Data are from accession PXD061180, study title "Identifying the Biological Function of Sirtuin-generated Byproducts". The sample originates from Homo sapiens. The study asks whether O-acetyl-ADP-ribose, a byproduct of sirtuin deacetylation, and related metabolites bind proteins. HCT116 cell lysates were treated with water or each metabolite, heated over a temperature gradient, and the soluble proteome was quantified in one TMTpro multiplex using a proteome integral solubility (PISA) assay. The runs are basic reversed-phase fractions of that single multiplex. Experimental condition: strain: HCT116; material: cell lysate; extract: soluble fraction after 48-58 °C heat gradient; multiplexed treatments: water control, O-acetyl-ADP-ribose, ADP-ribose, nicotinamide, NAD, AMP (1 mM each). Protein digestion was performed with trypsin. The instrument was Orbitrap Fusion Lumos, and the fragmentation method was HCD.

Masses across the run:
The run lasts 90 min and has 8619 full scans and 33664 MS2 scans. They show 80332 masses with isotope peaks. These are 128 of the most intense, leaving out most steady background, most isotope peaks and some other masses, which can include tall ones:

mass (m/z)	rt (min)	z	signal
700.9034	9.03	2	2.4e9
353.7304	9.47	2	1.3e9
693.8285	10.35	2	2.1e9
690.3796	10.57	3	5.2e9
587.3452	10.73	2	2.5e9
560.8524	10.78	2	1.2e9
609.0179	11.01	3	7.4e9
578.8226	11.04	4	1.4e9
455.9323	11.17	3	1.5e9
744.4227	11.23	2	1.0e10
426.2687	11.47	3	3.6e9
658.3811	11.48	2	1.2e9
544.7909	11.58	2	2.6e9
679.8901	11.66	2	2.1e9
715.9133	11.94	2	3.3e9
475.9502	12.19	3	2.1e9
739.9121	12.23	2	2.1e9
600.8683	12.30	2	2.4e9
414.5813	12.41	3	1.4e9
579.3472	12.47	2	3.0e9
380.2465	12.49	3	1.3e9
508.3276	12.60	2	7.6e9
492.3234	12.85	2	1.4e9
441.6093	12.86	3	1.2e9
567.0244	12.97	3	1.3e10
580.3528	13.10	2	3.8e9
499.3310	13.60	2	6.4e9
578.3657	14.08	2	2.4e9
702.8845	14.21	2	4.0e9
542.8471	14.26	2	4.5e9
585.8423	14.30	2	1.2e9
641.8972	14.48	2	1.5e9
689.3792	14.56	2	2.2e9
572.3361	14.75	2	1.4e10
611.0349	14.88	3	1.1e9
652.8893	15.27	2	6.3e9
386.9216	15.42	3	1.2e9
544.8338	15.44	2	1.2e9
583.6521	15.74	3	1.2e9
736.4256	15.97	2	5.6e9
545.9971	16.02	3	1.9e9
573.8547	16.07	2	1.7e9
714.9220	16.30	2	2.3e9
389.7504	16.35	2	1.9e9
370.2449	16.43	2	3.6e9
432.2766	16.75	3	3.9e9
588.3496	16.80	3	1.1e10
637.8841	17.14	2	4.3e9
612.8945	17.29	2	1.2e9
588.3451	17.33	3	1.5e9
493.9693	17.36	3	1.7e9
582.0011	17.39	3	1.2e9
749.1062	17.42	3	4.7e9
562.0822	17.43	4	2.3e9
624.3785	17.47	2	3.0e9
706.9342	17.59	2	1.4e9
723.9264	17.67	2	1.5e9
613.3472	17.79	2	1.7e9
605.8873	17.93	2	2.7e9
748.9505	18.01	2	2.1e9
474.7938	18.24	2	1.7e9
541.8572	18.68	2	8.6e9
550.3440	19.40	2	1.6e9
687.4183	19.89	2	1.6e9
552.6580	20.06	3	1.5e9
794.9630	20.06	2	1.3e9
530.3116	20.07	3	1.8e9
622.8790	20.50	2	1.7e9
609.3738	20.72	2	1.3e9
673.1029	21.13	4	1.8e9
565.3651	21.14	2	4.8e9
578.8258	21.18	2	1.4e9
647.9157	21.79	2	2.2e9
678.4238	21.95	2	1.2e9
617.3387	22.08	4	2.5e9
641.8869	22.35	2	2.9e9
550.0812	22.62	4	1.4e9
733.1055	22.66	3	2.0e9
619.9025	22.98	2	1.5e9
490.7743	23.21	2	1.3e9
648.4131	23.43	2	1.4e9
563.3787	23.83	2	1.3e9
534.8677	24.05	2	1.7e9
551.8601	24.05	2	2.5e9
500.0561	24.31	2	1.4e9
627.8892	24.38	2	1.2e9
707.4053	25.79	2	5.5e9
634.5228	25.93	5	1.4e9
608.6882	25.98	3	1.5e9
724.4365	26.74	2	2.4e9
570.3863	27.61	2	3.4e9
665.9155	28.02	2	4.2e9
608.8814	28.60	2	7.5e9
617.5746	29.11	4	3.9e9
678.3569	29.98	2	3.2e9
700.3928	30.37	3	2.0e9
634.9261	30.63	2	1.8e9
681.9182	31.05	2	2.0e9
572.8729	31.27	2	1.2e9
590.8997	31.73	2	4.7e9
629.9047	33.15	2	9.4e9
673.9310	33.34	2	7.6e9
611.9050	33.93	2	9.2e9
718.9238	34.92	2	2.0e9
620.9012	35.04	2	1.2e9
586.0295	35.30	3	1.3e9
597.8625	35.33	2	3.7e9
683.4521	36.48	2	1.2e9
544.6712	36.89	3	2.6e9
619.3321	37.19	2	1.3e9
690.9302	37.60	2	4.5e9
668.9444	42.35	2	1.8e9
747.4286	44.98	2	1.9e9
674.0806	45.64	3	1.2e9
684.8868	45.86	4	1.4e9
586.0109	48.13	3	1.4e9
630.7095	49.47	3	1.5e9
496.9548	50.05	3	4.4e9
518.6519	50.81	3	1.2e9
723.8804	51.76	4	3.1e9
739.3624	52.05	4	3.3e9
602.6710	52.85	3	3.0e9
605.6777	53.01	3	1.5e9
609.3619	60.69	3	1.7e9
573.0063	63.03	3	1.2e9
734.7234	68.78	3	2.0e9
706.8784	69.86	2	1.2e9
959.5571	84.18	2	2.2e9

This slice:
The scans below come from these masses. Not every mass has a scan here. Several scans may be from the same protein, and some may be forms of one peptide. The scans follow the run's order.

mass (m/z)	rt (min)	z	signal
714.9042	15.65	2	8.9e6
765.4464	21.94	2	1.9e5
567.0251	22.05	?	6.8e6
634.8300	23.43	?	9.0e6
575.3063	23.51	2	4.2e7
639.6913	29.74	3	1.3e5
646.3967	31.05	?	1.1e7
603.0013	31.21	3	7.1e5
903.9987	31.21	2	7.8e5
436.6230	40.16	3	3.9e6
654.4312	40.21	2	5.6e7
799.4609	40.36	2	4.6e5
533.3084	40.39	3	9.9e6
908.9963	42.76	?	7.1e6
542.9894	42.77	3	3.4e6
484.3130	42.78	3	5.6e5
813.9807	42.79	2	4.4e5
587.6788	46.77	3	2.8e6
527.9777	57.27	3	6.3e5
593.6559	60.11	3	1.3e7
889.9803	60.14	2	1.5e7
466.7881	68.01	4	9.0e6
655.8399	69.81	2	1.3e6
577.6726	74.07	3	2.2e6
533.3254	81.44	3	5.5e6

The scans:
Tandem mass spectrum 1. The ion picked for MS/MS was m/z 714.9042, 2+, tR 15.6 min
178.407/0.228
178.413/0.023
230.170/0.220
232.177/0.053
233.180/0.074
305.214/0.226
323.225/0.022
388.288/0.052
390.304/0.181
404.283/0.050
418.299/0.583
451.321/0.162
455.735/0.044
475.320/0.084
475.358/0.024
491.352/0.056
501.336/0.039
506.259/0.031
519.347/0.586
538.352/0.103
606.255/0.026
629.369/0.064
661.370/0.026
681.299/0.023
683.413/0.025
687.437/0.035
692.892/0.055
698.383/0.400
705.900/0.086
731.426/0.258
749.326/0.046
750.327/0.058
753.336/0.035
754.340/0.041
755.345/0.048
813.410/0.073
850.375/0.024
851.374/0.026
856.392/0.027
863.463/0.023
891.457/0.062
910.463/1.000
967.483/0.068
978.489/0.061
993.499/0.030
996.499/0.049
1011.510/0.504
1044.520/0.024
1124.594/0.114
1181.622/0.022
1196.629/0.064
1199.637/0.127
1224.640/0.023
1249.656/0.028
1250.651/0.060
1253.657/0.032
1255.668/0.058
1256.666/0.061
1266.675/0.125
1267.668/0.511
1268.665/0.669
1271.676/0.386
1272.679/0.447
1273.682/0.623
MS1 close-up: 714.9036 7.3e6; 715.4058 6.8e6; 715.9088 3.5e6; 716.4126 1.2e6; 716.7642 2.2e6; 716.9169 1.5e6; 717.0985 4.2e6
Identified fragments: 305.21 (cleaved tag), 390.30 (a(1)), 418.30 (b(1)), 451.32 (y(1)), 455.74 (y(5)^2), 491.35 (a(2)), 501.34 (b(2)-H2O), 506.26 (y(6)^2), 519.35 (b(2)), 538.35 (y(2)), 698.38 (y(3)), 705.90 (p-H2O^2), 731.43 (b(4)), 813.41 (y(4)), 863.46 (a(5)), 891.46 (b(5)), 910.46 (y(5)), 978.49 (b(6)), 993.50 (y(6)-H2O), 1011.51 (y(6))
Peptide matches: {"[TMTpro]-LTPDC[Carbamidomethyl]SK[TMTpro]": "very high, 99%"}
Protein: DDB1- and CUL4-associated factor 10 (DCAF10, Q5QP82)

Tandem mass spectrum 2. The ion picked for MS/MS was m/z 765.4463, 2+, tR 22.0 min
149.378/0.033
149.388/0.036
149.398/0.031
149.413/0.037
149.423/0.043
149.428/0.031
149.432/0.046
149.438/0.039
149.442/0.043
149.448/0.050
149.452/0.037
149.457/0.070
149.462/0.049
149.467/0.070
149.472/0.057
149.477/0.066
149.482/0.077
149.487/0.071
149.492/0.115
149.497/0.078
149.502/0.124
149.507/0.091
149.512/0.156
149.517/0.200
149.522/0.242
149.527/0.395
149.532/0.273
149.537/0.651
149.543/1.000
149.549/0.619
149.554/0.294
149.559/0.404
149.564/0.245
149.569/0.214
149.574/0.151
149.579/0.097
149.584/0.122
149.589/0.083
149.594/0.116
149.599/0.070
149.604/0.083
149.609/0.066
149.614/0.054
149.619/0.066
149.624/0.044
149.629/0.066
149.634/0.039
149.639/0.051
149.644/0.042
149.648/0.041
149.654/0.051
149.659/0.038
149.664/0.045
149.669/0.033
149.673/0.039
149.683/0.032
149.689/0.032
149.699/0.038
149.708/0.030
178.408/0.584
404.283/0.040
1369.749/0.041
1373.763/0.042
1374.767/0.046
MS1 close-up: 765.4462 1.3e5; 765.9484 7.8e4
Identified fragments: 404.28 (b(1))
Peptide matches: {"[TMTpro]-VATAEAMTK[TMTpro]": "low, 60%"}
Protein: BLOC-2 complex member HPS5 (HPS5, Q9UPZ3), if the peptide is right

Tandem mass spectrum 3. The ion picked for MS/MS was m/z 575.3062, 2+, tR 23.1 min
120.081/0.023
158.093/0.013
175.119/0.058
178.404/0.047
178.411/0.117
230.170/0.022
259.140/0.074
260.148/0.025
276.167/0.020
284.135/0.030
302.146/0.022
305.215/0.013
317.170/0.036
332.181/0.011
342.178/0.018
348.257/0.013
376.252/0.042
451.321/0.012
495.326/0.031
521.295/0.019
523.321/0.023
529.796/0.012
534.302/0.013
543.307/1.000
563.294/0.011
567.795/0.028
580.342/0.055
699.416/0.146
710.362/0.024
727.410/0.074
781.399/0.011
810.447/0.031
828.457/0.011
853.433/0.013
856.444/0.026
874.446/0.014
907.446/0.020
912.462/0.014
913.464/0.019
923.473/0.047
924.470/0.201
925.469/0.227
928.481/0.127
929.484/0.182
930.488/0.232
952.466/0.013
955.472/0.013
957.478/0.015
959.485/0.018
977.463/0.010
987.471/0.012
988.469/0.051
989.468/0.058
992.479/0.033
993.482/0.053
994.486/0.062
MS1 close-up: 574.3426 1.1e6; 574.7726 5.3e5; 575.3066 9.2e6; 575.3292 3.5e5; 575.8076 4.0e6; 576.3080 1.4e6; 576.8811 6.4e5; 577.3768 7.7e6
Identified fragments: 120.08 (immonium F), 158.09 (y(1)-NH3), 175.12 (y(1)), 259.14 (y(2)-NH3), 276.17 (y(2)), 305.22 (cleaved tag), 348.26 (a(1)), 376.25 (b(1)), 495.33 (a(2)), 523.32 (b(2)), 543.31 (p-CH4SO^2), 563.29 (y(5)-CH4SO), 580.34 (b(3)), 699.42 (a(4)), 710.36 (y(6)-CH4SO), 727.41 (b(4)), 810.45 (b(5)-CH4SO), 874.45 (b(5)), 957.48 (b(6)-H2O)
Peptide matches: {"[TMTpro]-AFGFM[Oxidation]TR": "high, 90%"}
Protein: Pterin-4-alpha-carbinolamine dehydratase (PCBD1, P61457)

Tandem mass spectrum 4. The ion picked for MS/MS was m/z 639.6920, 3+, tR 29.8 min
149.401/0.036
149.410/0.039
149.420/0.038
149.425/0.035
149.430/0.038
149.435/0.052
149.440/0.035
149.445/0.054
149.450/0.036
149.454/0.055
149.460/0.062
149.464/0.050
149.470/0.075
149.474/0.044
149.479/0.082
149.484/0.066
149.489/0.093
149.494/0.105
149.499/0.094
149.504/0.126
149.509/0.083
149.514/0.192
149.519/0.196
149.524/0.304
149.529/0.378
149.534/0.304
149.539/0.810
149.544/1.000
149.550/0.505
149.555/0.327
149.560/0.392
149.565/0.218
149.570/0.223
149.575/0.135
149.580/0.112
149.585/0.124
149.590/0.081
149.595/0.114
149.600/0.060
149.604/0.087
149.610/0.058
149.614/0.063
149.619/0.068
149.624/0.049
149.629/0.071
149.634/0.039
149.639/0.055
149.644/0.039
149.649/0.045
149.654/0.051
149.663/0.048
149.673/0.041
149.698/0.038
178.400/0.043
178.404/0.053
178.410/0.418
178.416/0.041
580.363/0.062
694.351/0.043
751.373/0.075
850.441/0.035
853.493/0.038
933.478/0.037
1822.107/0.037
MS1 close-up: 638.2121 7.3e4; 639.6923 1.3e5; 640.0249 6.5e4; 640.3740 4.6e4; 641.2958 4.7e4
Identified fragments: 580.36 (y(2)), 694.35 (b(4)), 751.37 (b(5)), 850.44 (b(6)), 853.49 (y(5)), 933.48 (b(7)-H2O)
Peptide matches: {"[TMTpro]-SC[Carbamidomethyl]AAGVTISSVEK[TMTpro]": "low, 55%"}
Protein: Pyrroline-5-carboxylate reductase 2 (PYCR2, Q96C36), if the peptide is right

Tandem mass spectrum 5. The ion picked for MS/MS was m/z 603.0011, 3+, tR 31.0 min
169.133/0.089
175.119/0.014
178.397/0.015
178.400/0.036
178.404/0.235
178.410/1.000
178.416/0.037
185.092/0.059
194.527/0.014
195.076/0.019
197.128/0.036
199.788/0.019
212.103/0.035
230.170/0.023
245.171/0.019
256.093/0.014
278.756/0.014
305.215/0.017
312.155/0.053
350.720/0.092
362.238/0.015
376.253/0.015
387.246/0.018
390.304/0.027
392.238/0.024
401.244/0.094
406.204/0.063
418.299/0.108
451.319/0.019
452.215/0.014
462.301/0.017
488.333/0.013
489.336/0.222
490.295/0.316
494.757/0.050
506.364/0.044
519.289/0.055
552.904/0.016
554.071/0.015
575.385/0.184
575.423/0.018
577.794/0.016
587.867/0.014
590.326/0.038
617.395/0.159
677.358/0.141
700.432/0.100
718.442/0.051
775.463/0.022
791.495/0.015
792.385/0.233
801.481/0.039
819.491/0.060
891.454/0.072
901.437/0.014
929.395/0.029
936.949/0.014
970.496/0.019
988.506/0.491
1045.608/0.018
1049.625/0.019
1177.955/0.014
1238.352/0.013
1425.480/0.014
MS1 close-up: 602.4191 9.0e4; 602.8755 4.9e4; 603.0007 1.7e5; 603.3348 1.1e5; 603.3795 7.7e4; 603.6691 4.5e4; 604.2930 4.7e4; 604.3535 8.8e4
Identified fragments: 169.13 (internal PV-CO), 175.12 (y(1)), 197.13 (internal PV), 305.22 (cleaved tag), 312.16 (internal PVD), 390.30 (a(1)), 406.20 (y(4)), 418.30 (b(1)), 489.34 (b(2)), 494.76 (y(10)^2), 519.29 (y(5)), 590.33 (y(6)), 617.40 (b(3)), 677.36 (y(7)), 700.43 (b(4)-H2O), 718.44 (b(4)), 791.50 (a(5)), 792.39 (y(8)), 801.48 (b(5)-H2O), 819.49 (b(5)), 891.45 (y(9)), 970.50 (y(10)-H2O), 988.51 (y(10))
Peptide matches: {"[TMTpro]-LAQTTPVDSALGSSR": "very high, 99%"}
Protein: DNA-binding protein RFX7 (RFX7, Q2KHR2)

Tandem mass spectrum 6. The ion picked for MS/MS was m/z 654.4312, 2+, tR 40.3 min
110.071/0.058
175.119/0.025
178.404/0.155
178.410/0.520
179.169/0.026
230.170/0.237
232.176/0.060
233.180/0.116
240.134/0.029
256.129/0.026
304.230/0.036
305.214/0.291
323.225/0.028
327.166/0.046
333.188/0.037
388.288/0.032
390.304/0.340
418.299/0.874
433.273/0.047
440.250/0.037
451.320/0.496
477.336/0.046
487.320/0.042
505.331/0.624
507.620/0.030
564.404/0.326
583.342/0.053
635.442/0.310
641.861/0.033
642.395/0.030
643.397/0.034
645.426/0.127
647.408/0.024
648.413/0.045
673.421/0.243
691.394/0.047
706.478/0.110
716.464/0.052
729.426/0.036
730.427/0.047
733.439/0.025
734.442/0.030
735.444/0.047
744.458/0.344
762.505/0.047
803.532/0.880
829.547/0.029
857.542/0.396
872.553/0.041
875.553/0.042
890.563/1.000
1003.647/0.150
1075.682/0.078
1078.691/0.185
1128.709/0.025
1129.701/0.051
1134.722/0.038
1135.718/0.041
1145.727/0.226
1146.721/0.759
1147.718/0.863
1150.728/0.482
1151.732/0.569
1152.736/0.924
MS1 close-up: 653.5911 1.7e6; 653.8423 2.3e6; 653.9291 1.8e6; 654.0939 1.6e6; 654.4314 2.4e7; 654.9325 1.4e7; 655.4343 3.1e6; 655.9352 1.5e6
Identified fragments: 240.13 (internal PAA), 256.13 (internal SPA), 305.21 (cleaved tag), 327.17 (internal SPAA), 390.30 (a(1)), 418.30 (b(1)), 451.32 (y(1)), 477.34 (a(2)), 487.32 (b(2)-H2O), 505.33 (b(2)), 564.40 (y(2)), 635.44 (y(3)), 645.43 (p-H2O^2), 673.42 (b(4)), 706.48 (y(4)), 716.46 (a(5)), 744.46 (b(5)), 803.53 (y(5)), 829.55 (a(6)), 857.54 (b(6)), 872.55 (y(6)-H2O), 890.56 (y(6))
Peptide matches: {"[TMTpro]-ISPAALK[TMTpro]": "very high, 99%"}
Protein: Pyrroline-5-carboxylate reductase 2 (PYCR2, Q96C36)

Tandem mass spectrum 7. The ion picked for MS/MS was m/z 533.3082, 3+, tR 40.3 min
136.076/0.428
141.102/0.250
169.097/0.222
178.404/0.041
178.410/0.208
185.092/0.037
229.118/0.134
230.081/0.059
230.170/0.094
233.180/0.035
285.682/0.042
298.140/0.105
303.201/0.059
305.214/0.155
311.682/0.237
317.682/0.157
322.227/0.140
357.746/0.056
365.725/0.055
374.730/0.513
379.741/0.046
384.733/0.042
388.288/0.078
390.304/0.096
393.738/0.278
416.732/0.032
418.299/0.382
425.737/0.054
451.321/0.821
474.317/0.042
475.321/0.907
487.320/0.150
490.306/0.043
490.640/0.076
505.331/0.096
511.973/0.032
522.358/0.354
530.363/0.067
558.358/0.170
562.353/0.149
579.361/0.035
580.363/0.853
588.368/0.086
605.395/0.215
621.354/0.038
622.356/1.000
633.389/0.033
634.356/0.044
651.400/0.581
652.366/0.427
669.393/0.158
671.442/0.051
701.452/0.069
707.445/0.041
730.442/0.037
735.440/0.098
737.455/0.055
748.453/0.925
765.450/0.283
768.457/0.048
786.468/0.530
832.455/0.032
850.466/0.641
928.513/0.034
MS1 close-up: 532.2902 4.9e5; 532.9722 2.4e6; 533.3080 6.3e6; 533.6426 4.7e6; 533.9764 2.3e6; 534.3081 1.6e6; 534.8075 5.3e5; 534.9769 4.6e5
Identified fragments: 141.10 (internal PA-CO), 169.10 (internal PA), 229.12 (internal LD), 298.14 (internal PAE), 305.21 (cleaved tag), 365.73 (y(4)-H2O^2), 374.73 (y(4)^2), 390.30 (a(1)), 418.30 (b(1)), 451.32 (y(1)), 475.32 (b(2)), 511.97 (p-CH4SO^3), 558.36 (b(3)-CH4SO), 562.35 (y(2)-H2O), 580.36 (y(2)), 622.36 (b(3)), 633.39 (y(3)-H2O), 651.40 (y(3)), 671.44 (b(4)-CH4SO), 707.45 (a(4)), 730.44 (y(4)-H2O), 735.44 (b(4)), 748.45 (y(4)), 786.47 (b(5)-CH4SO), 832.46 (b(5)-H2O), 850.47 (b(5))
Peptide matches: {"[TMTpro]-LGM[Oxidation]LDPAEK[TMTpro]": "very high, 99%"}
Protein: Peroxiredoxin-6 (PRDX6, P30041)

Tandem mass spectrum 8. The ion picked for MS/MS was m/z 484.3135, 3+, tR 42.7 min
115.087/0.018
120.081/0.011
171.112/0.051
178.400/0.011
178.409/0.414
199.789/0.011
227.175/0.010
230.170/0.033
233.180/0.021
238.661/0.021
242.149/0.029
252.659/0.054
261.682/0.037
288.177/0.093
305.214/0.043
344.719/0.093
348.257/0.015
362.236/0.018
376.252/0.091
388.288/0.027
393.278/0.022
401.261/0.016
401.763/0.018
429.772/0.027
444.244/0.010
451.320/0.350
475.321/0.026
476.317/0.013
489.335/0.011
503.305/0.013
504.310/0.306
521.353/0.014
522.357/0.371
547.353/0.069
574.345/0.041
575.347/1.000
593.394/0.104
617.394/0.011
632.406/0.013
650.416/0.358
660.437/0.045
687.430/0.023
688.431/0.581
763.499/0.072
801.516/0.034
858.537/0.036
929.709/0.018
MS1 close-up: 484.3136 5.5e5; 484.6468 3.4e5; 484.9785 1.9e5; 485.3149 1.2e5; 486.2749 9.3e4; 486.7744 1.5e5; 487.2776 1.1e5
Identified fragments: 171.11 (internal LG), 227.18 (internal LL), 242.15 (internal LGA), 261.68 (y(2)^2), 305.21 (cleaved tag), 348.26 (a(1)), 376.25 (b(1)), 451.32 (y(1)), 476.32 (a(2)), 504.31 (b(2)), 522.36 (y(2)), 547.35 (a(3)), 575.35 (b(3)), 593.39 (y(3)), 632.41 (y(4)-H2O), 650.42 (y(4)), 660.44 (a(4)), 688.43 (b(4)), 763.50 (y(5)), 801.52 (b(5)), 858.54 (b(6))
Peptide matches: {"[TMTpro]-AQALLGAAK[TMTpro]": "very high, 99%"}
Protein: Pyrroline-5-carboxylate reductase 2 (PYCR2, Q96C36) (or a close relative)

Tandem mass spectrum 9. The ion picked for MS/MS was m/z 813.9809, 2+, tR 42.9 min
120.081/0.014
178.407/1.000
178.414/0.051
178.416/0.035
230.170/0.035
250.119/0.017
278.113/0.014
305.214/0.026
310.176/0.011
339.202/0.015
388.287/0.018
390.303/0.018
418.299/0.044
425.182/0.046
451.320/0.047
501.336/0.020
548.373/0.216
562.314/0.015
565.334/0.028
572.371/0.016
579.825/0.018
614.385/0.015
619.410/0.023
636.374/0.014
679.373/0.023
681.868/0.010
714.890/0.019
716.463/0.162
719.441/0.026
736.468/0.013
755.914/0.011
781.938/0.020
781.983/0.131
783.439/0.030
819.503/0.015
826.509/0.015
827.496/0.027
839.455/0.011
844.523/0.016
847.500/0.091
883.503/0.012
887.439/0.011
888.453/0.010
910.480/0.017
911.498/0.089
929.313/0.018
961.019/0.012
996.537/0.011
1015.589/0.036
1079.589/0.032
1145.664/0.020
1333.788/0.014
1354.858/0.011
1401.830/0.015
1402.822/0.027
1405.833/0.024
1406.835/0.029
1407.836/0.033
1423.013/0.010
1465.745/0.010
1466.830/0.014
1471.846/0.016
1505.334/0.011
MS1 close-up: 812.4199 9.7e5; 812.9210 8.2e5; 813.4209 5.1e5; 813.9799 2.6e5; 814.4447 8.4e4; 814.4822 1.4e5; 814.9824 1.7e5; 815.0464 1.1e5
Identified fragments: 120.08 (immonium F), 305.21 (cleaved tag), 390.30 (a(1)), 418.30 (b(1)), 451.32 (y(1)), 501.34 (b(2)-CH4SO), 548.37 (y(2)), 565.33 (b(2)), 572.37 (b(3)-CH4SO), 619.41 (y(3)), 636.37 (b(3)), 716.46 (y(4)), 719.44 (b(4)-CH4SO), 781.98 (p-CH4SO^2), 783.44 (b(4)), 827.50 (y(5)-NH3), 844.52 (y(5)), 847.50 (b(5)-CH4SO), 883.50 (a(5)), 911.50 (b(5)), 1015.59 (b(7)-CH4SO), 1079.59 (b(7)), 1145.66 (y(8)-CH4SO)
Peptide matches: {"[TMTpro]-LM[Oxidation]AFQPAPK[TMTpro]": "very high, 99%"}
Protein: Pyrroline-5-carboxylate reductase 2 (PYCR2, Q96C36)

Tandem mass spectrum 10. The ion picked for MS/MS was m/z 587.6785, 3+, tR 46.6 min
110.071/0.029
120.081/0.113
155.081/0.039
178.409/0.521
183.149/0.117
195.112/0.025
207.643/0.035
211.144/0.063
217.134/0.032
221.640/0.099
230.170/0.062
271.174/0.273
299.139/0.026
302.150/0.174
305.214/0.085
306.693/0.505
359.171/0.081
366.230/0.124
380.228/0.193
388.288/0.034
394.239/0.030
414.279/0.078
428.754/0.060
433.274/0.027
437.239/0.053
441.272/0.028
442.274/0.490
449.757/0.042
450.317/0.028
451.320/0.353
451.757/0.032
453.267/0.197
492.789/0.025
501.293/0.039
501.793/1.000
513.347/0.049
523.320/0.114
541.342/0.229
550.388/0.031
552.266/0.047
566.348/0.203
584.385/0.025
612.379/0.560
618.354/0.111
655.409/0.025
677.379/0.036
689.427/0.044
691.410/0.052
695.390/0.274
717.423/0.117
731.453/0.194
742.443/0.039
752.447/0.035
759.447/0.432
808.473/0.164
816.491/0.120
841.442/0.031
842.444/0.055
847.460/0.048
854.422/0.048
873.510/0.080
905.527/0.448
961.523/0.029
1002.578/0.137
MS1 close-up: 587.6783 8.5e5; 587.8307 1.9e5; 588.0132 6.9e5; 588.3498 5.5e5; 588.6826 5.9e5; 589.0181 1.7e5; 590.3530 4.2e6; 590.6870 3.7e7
Identified fragments: 110.07 (immonium H), 120.08 (immonium F), 183.15 (internal PL-CO), 195.11 (internal PP), 211.14 (internal PL), 221.64 (b(1)^2), 271.17 (b(2)^2), 305.21 (cleaved tag), 306.69 (b(3)^2), 380.23 (b(4)^2), 414.28 (a(1)), 428.75 (b(5)^2), 437.24 (internal PPLE), 442.27 (b(1)), 451.32 (y(1)), 453.27 (y(5)^2), 492.79 (y(6)-H2O^2), 501.79 (y(6)^2), 513.35 (a(2)), 541.34 (b(2)), 552.27 (internal PPLED), 566.35 (y(2)), 584.39 (a(3)), 612.38 (b(3)), 677.38 (y(3)-H2O), 695.39 (y(3)), 731.45 (a(4)), 759.45 (b(4)), 808.47 (y(4)), 905.53 (y(5)), 1002.58 (y(6))
Peptide matches: {"[TMTpro]-HVAFPPLEDK[TMTpro]": "very high, 99%"}
Protein: Signal recognition particle subunit SRP68 (SRP68, Q9UHB9)

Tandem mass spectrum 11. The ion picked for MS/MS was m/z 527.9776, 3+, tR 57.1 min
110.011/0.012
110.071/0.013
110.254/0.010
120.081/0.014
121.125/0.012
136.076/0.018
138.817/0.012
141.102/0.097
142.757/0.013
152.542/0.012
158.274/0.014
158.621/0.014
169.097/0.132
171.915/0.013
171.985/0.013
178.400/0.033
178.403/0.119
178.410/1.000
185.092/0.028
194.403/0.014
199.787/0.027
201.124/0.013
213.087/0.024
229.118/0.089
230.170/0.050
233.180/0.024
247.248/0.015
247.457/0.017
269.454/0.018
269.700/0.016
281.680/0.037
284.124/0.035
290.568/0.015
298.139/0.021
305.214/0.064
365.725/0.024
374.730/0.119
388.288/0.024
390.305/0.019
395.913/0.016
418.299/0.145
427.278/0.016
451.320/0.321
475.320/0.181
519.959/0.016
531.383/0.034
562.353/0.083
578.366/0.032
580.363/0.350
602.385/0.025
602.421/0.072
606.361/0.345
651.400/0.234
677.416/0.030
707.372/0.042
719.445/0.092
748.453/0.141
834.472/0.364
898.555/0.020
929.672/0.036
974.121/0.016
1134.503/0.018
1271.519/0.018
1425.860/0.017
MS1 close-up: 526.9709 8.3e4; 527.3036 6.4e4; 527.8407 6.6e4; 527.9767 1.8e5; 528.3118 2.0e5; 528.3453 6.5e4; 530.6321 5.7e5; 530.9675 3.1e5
Compared with scan 7, this peptide measures about 15.99 Da lighter. Recurring here: scan 7's b(1), b(2), y(1), y(2), y(3), y(4) and y(4)^2. Shifted by that mass: scan 7's b(3) to 606.36, b(4) to 719.45, b(5) to 834.47.
Identified fragments: 141.10 (internal PA-CO), 169.10 (internal PA), 185.09 (internal DP-CO), 201.12 (internal LD-CO), 213.09 (internal DP), 229.12 (internal LD), 281.68 (y(2)-H2O^2), 284.12 (internal DPA), 298.14 (internal PAE), 305.21 (cleaved tag), 365.73 (y(4)-H2O^2), 374.73 (y(4)^2), 390.31 (a(1)), 418.30 (b(1)), 451.32 (y(1)), 475.32 (b(2)), 562.35 (y(2)-H2O), 578.37 (a(3)), 580.36 (y(2)), 606.36 (b(3)), 651.40 (y(3)), 719.45 (b(4)), 748.45 (y(4)), 834.47 (b(5))
Peptide matches: {"[TMTpro]-LGMLDPAEK[TMTpro]": "very high, 99%"}
Protein: Peroxiredoxin-6 (PRDX6, P30041)

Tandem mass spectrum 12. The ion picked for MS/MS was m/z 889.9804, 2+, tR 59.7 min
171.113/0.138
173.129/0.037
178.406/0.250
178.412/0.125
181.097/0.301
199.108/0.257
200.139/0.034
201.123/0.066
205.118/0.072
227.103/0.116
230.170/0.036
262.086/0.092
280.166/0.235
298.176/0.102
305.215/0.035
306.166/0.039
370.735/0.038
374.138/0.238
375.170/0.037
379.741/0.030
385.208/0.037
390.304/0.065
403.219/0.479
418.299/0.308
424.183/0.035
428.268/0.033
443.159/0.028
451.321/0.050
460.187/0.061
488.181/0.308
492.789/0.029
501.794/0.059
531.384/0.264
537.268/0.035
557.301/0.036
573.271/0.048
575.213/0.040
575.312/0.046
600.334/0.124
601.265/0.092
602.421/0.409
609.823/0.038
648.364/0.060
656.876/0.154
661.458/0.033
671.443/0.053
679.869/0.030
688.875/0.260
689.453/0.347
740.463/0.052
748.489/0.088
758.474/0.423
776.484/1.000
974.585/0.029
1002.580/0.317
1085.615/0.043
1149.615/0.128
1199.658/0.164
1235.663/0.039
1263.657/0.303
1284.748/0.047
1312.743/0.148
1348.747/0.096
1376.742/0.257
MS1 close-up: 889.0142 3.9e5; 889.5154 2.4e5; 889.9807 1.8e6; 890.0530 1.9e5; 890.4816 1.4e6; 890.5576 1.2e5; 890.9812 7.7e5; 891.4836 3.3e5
Identified fragments: 171.11 (internal PT-CO), 173.13 (internal TV-CO), 181.10 (internal PT-H2O), 199.11 (internal PT), 201.12 (internal TV), 205.12 (y(2)), 227.10 (internal PE), 262.09 (internal M[Oxidation]N), 280.17 (internal PTV-H2O), 298.18 (internal PTV), 305.22 (cleaved tag), 306.17 (y(3)), 374.14 (internal PEM[Oxidation]), 375.17 (internal M[Oxidation]NL), 385.21 (y(4)-H2O), 390.30 (a(1)), 403.22 (y(4)), 418.30 (b(1)), 488.18 (internal PEM[Oxidation]N), 531.38 (b(2)), 601.27 (internal PEM[Oxidation]NL), 602.42 (b(3)), 661.46 (a(4)), 671.44 (b(4)-H2O), 689.45 (b(4)), 748.49 (a(5)), 758.47 (b(5)-H2O), 776.48 (b(5)), 974.59 (a(7)), 1002.58 (b(7)), 1085.62 (b(8)-CH4SO), 1149.62 (b(8)), 1199.66 (b(9)-CH4SO), 1235.66 (a(9)), 1263.66 (b(9)), 1312.74 (b(10)-CH4SO), 1348.75 (a(10)), 1376.74 (b(10))
Peptide matches: {"[TMTpro]-IIASSPEM[Oxidation]NLPTVS": "very high, 99%"}
Protein: Pyrroline-5-carboxylate reductase 2 (PYCR2, Q96C36)

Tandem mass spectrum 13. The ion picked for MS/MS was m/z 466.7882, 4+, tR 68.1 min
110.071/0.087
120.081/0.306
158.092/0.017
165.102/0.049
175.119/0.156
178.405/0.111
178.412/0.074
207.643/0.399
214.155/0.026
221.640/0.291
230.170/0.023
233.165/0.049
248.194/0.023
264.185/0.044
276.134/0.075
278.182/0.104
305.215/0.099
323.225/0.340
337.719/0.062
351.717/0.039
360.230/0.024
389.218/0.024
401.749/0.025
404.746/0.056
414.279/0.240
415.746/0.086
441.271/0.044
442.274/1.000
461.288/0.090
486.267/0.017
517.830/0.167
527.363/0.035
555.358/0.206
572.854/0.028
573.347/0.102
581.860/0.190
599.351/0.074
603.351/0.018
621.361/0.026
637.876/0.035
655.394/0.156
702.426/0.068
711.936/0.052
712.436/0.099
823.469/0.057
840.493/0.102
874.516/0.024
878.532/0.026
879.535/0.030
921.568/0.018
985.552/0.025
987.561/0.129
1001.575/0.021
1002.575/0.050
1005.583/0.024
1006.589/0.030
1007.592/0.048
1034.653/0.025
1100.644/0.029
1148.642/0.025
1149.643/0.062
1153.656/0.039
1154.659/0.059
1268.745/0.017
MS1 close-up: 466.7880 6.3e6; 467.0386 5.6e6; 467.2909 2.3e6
Identified fragments: -
Peptide matches: no peptide assigned

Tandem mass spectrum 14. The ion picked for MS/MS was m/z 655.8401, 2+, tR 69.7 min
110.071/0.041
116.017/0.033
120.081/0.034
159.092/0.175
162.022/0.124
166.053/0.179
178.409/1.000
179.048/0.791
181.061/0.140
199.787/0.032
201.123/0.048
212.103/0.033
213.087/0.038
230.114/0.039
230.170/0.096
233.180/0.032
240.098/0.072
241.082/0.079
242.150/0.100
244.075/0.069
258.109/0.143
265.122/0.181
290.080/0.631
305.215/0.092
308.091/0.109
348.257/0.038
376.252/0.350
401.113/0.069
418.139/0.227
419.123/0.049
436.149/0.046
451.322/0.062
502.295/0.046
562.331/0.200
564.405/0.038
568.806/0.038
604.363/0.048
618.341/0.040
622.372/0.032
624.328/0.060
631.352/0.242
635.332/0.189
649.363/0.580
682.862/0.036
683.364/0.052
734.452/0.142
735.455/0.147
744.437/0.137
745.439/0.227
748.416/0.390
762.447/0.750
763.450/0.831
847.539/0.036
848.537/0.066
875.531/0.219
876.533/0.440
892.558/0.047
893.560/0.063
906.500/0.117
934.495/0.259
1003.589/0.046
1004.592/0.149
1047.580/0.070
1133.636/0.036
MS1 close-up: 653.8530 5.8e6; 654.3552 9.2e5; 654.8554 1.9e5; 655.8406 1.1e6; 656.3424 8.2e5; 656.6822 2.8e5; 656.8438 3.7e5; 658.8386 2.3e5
Identified fragments: 159.09 (immonium W), 179.05 (y(1)), 201.12 (internal SL), 230.11 (internal QE-CO), 240.10 (internal QE-H2O), 242.15 (internal LQ), 258.11 (internal QE), 290.08 (y(2)-H2O), 305.22 (cleaved tag), 308.09 (y(2)), 348.26 (a(1)), 376.25 (b(1)), 418.14 (y(3)-H2O), 419.12 (y(3)-NH3), 436.15 (y(3)), 562.33 (b(2)), 631.35 (b(3)-H2O), 649.36 (b(3)), 734.45 (a(4)), 744.44 (b(4)-H2O), 762.45 (b(4)), 847.54 (a(5)), 875.53 (b(5)), 1003.59 (b(6))
Peptide matches: {"[TMTpro]-AWSLLQEC[Carbamidomethyl]": "very high, 99%"}
Protein: BLOC-2 complex member HPS5 (HPS5, Q9UPZ3)

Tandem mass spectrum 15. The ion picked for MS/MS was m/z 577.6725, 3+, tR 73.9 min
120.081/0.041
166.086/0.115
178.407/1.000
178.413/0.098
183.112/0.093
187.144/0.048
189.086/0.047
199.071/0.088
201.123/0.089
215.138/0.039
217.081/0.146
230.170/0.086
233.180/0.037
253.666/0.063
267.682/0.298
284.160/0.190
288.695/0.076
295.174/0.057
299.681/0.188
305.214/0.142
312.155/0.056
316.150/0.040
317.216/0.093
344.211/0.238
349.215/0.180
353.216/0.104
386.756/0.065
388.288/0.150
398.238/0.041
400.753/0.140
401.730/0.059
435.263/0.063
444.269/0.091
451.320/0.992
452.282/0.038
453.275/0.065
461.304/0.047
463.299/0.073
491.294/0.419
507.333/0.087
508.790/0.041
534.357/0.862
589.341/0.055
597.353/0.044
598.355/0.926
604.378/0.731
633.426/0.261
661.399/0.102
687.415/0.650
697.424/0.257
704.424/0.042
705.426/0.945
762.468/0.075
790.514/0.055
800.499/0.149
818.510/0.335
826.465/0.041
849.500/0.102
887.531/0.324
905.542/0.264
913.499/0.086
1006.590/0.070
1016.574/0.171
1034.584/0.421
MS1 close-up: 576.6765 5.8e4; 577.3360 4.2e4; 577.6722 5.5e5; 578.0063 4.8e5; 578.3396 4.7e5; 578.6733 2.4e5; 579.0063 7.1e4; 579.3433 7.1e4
Identified fragments: 183.11 (internal LS-H2O), 187.14 (internal LT-CO), 189.09 (internal SE-CO), 199.07 (internal SE-H2O), 201.12 (internal LS), 215.14 (internal LT), 217.08 (internal SE), 267.68 (y(2)-CH4SO^2), 299.68 (y(2)^2), 305.21 (cleaved tag), 316.15 (internal SEV), 317.22 (y(3)-CH4SO^2), 349.22 (y(3)^2), 451.32 (y(1)), 463.30 (a(1)), 491.29 (b(1)), 534.36 (y(2)-CH4SO), 598.36 (y(2)), 604.38 (b(2)), 633.43 (y(3)-CH4SO), 687.42 (b(3)-H2O), 697.42 (y(3)), 705.43 (b(3)), 762.47 (y(4)-CH4SO), 790.51 (a(4)), 800.50 (b(4)-H2O), 818.51 (b(4)), 826.47 (y(4)), 849.50 (y(5)-CH4SO), 887.53 (b(5)-H2O), 905.54 (b(5)), 913.50 (y(5)), 1006.59 (a(6)), 1016.57 (b(6)-H2O), 1034.58 (b(6))
Peptide matches: {"[TMTpro]-WLTLSEVM[Oxidation]K[TMTpro]": "very high, 99%"}
Protein: Rhophilin-2 (RHPN2, Q8IUC4)

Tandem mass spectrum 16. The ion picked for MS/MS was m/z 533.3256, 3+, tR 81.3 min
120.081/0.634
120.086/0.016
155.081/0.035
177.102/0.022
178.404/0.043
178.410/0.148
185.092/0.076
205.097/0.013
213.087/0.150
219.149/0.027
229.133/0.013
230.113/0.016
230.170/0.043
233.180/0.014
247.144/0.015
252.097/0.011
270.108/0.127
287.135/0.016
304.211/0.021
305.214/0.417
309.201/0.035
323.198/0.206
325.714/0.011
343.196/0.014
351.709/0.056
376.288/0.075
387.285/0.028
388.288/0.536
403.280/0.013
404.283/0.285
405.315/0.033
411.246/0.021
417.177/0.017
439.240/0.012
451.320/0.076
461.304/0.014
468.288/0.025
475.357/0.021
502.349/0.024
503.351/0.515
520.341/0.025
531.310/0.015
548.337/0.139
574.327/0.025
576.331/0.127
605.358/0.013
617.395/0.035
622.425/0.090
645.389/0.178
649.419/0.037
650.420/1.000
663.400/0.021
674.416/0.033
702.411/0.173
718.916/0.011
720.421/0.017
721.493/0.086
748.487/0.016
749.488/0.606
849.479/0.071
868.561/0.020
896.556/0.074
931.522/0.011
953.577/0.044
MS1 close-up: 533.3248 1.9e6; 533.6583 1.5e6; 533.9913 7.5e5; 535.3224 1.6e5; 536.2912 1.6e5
Identified fragments: 120.08 (immonium F), 155.08 (internal GP), 177.10 (internal FG-CO), 205.10 (internal FG), 219.15 (internal VF-CO), 247.14 (internal VF), 252.10 (internal GPD[Dehydrated]), 305.21 (cleaved tag), 323.20 (y(3)^2), 343.20 (y(4)-NH3^2), 351.71 (y(4)^2), 376.29 (a(1)), 404.28 (b(1)), 451.32 (y(1)), 475.36 (a(2)), 503.35 (b(2)), 531.31 (y(2)-NH3), 548.34 (y(2)), 622.43 (a(3)), 645.39 (y(3)), 650.42 (b(3)), 702.41 (y(4)), 721.49 (a(4)), 749.49 (b(4)), 849.48 (y(5)), 868.56 (a(5)), 896.56 (b(5)), 931.52 (y(6)-NH3), 953.58 (b(6))
Peptide matches: {"[TMTpro]-VVFVFGPD[Dehydrated]K[TMTpro]": "high, 90%"}
Protein: Peroxiredoxin-6 (PRDX6, P30041)

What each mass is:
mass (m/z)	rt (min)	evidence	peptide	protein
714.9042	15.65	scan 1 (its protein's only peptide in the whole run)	[TMTpro]-LTPDC[Carbamidomethyl]SK[TMTpro]	DCAF10 (rests on one peptide)
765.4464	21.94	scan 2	[TMTpro]-VATAEAMTK[TMTpro] (uncertain)	HPS5, if the peptide is right
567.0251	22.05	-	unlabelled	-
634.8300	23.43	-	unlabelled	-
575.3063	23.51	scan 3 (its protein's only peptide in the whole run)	[TMTpro]-AFGFM[Oxidation]TR	PCBD1 (rests on one peptide)
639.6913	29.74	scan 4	[TMTpro]-SC[Carbamidomethyl]AAGVTISSVEK[TMTpro] (uncertain)	PYCR2, if the peptide is right
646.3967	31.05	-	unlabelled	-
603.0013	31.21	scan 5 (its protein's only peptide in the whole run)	[TMTpro]-LAQTTPVDSALGSSR	RFX7 (rests on one peptide)
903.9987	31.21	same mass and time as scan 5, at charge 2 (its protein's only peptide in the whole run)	[TMTpro]-LAQTTPVDSALGSSR	RFX7 (rests on one peptide)
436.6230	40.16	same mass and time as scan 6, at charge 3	[TMTpro]-ISPAALK[TMTpro]	PYCR2
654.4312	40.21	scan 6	[TMTpro]-ISPAALK[TMTpro]	PYCR2
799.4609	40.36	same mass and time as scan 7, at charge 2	[TMTpro]-LGM[Oxidation]LDPAEK[TMTpro]	PRDX6
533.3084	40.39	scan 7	[TMTpro]-LGM[Oxidation]LDPAEK[TMTpro]	PRDX6
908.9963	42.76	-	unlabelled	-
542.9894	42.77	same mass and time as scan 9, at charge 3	[TMTpro]-LM[Oxidation]AFQPAPK[TMTpro]	PYCR2
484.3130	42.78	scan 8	[TMTpro]-AQALLGAAK[TMTpro]	PYCR2 (or a close relative)
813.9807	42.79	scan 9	[TMTpro]-LM[Oxidation]AFQPAPK[TMTpro]	PYCR2
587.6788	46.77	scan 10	[TMTpro]-HVAFPPLEDK[TMTpro]	SRP68
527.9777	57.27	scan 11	[TMTpro]-LGMLDPAEK[TMTpro]	PRDX6
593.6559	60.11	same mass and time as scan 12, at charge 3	[TMTpro]-IIASSPEM[Oxidation]NLPTVS	PYCR2
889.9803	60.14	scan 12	[TMTpro]-IIASSPEM[Oxidation]NLPTVS	PYCR2
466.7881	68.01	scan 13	unlabelled	-
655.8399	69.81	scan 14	[TMTpro]-AWSLLQEC[Carbamidomethyl]	HPS5
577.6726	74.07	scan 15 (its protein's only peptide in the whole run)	[TMTpro]-WLTLSEVM[Oxidation]K[TMTpro]	RHPN2 (rests on one peptide)
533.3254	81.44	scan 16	[TMTpro]-VVFVFGPD[Dehydrated]K[TMTpro]	PRDX6

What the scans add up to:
- Scans 6, 8, 9 and 12: 4 peptides of Pyrroline-5-carboxylate reductase 2 (PYCR2, Q96C36). These scans cover residues 30-43, 108-116, 207-215 and 277-283 of its 320 residues. 1 of the peptides could also come from a close relative. Scan 4 may belong here too.
- Scans 7, 11 and 16: 2 peptides of Peroxiredoxin-6 (PRDX6, P30041). These scans cover residues 114-122 and 133-141 of its 224 residues.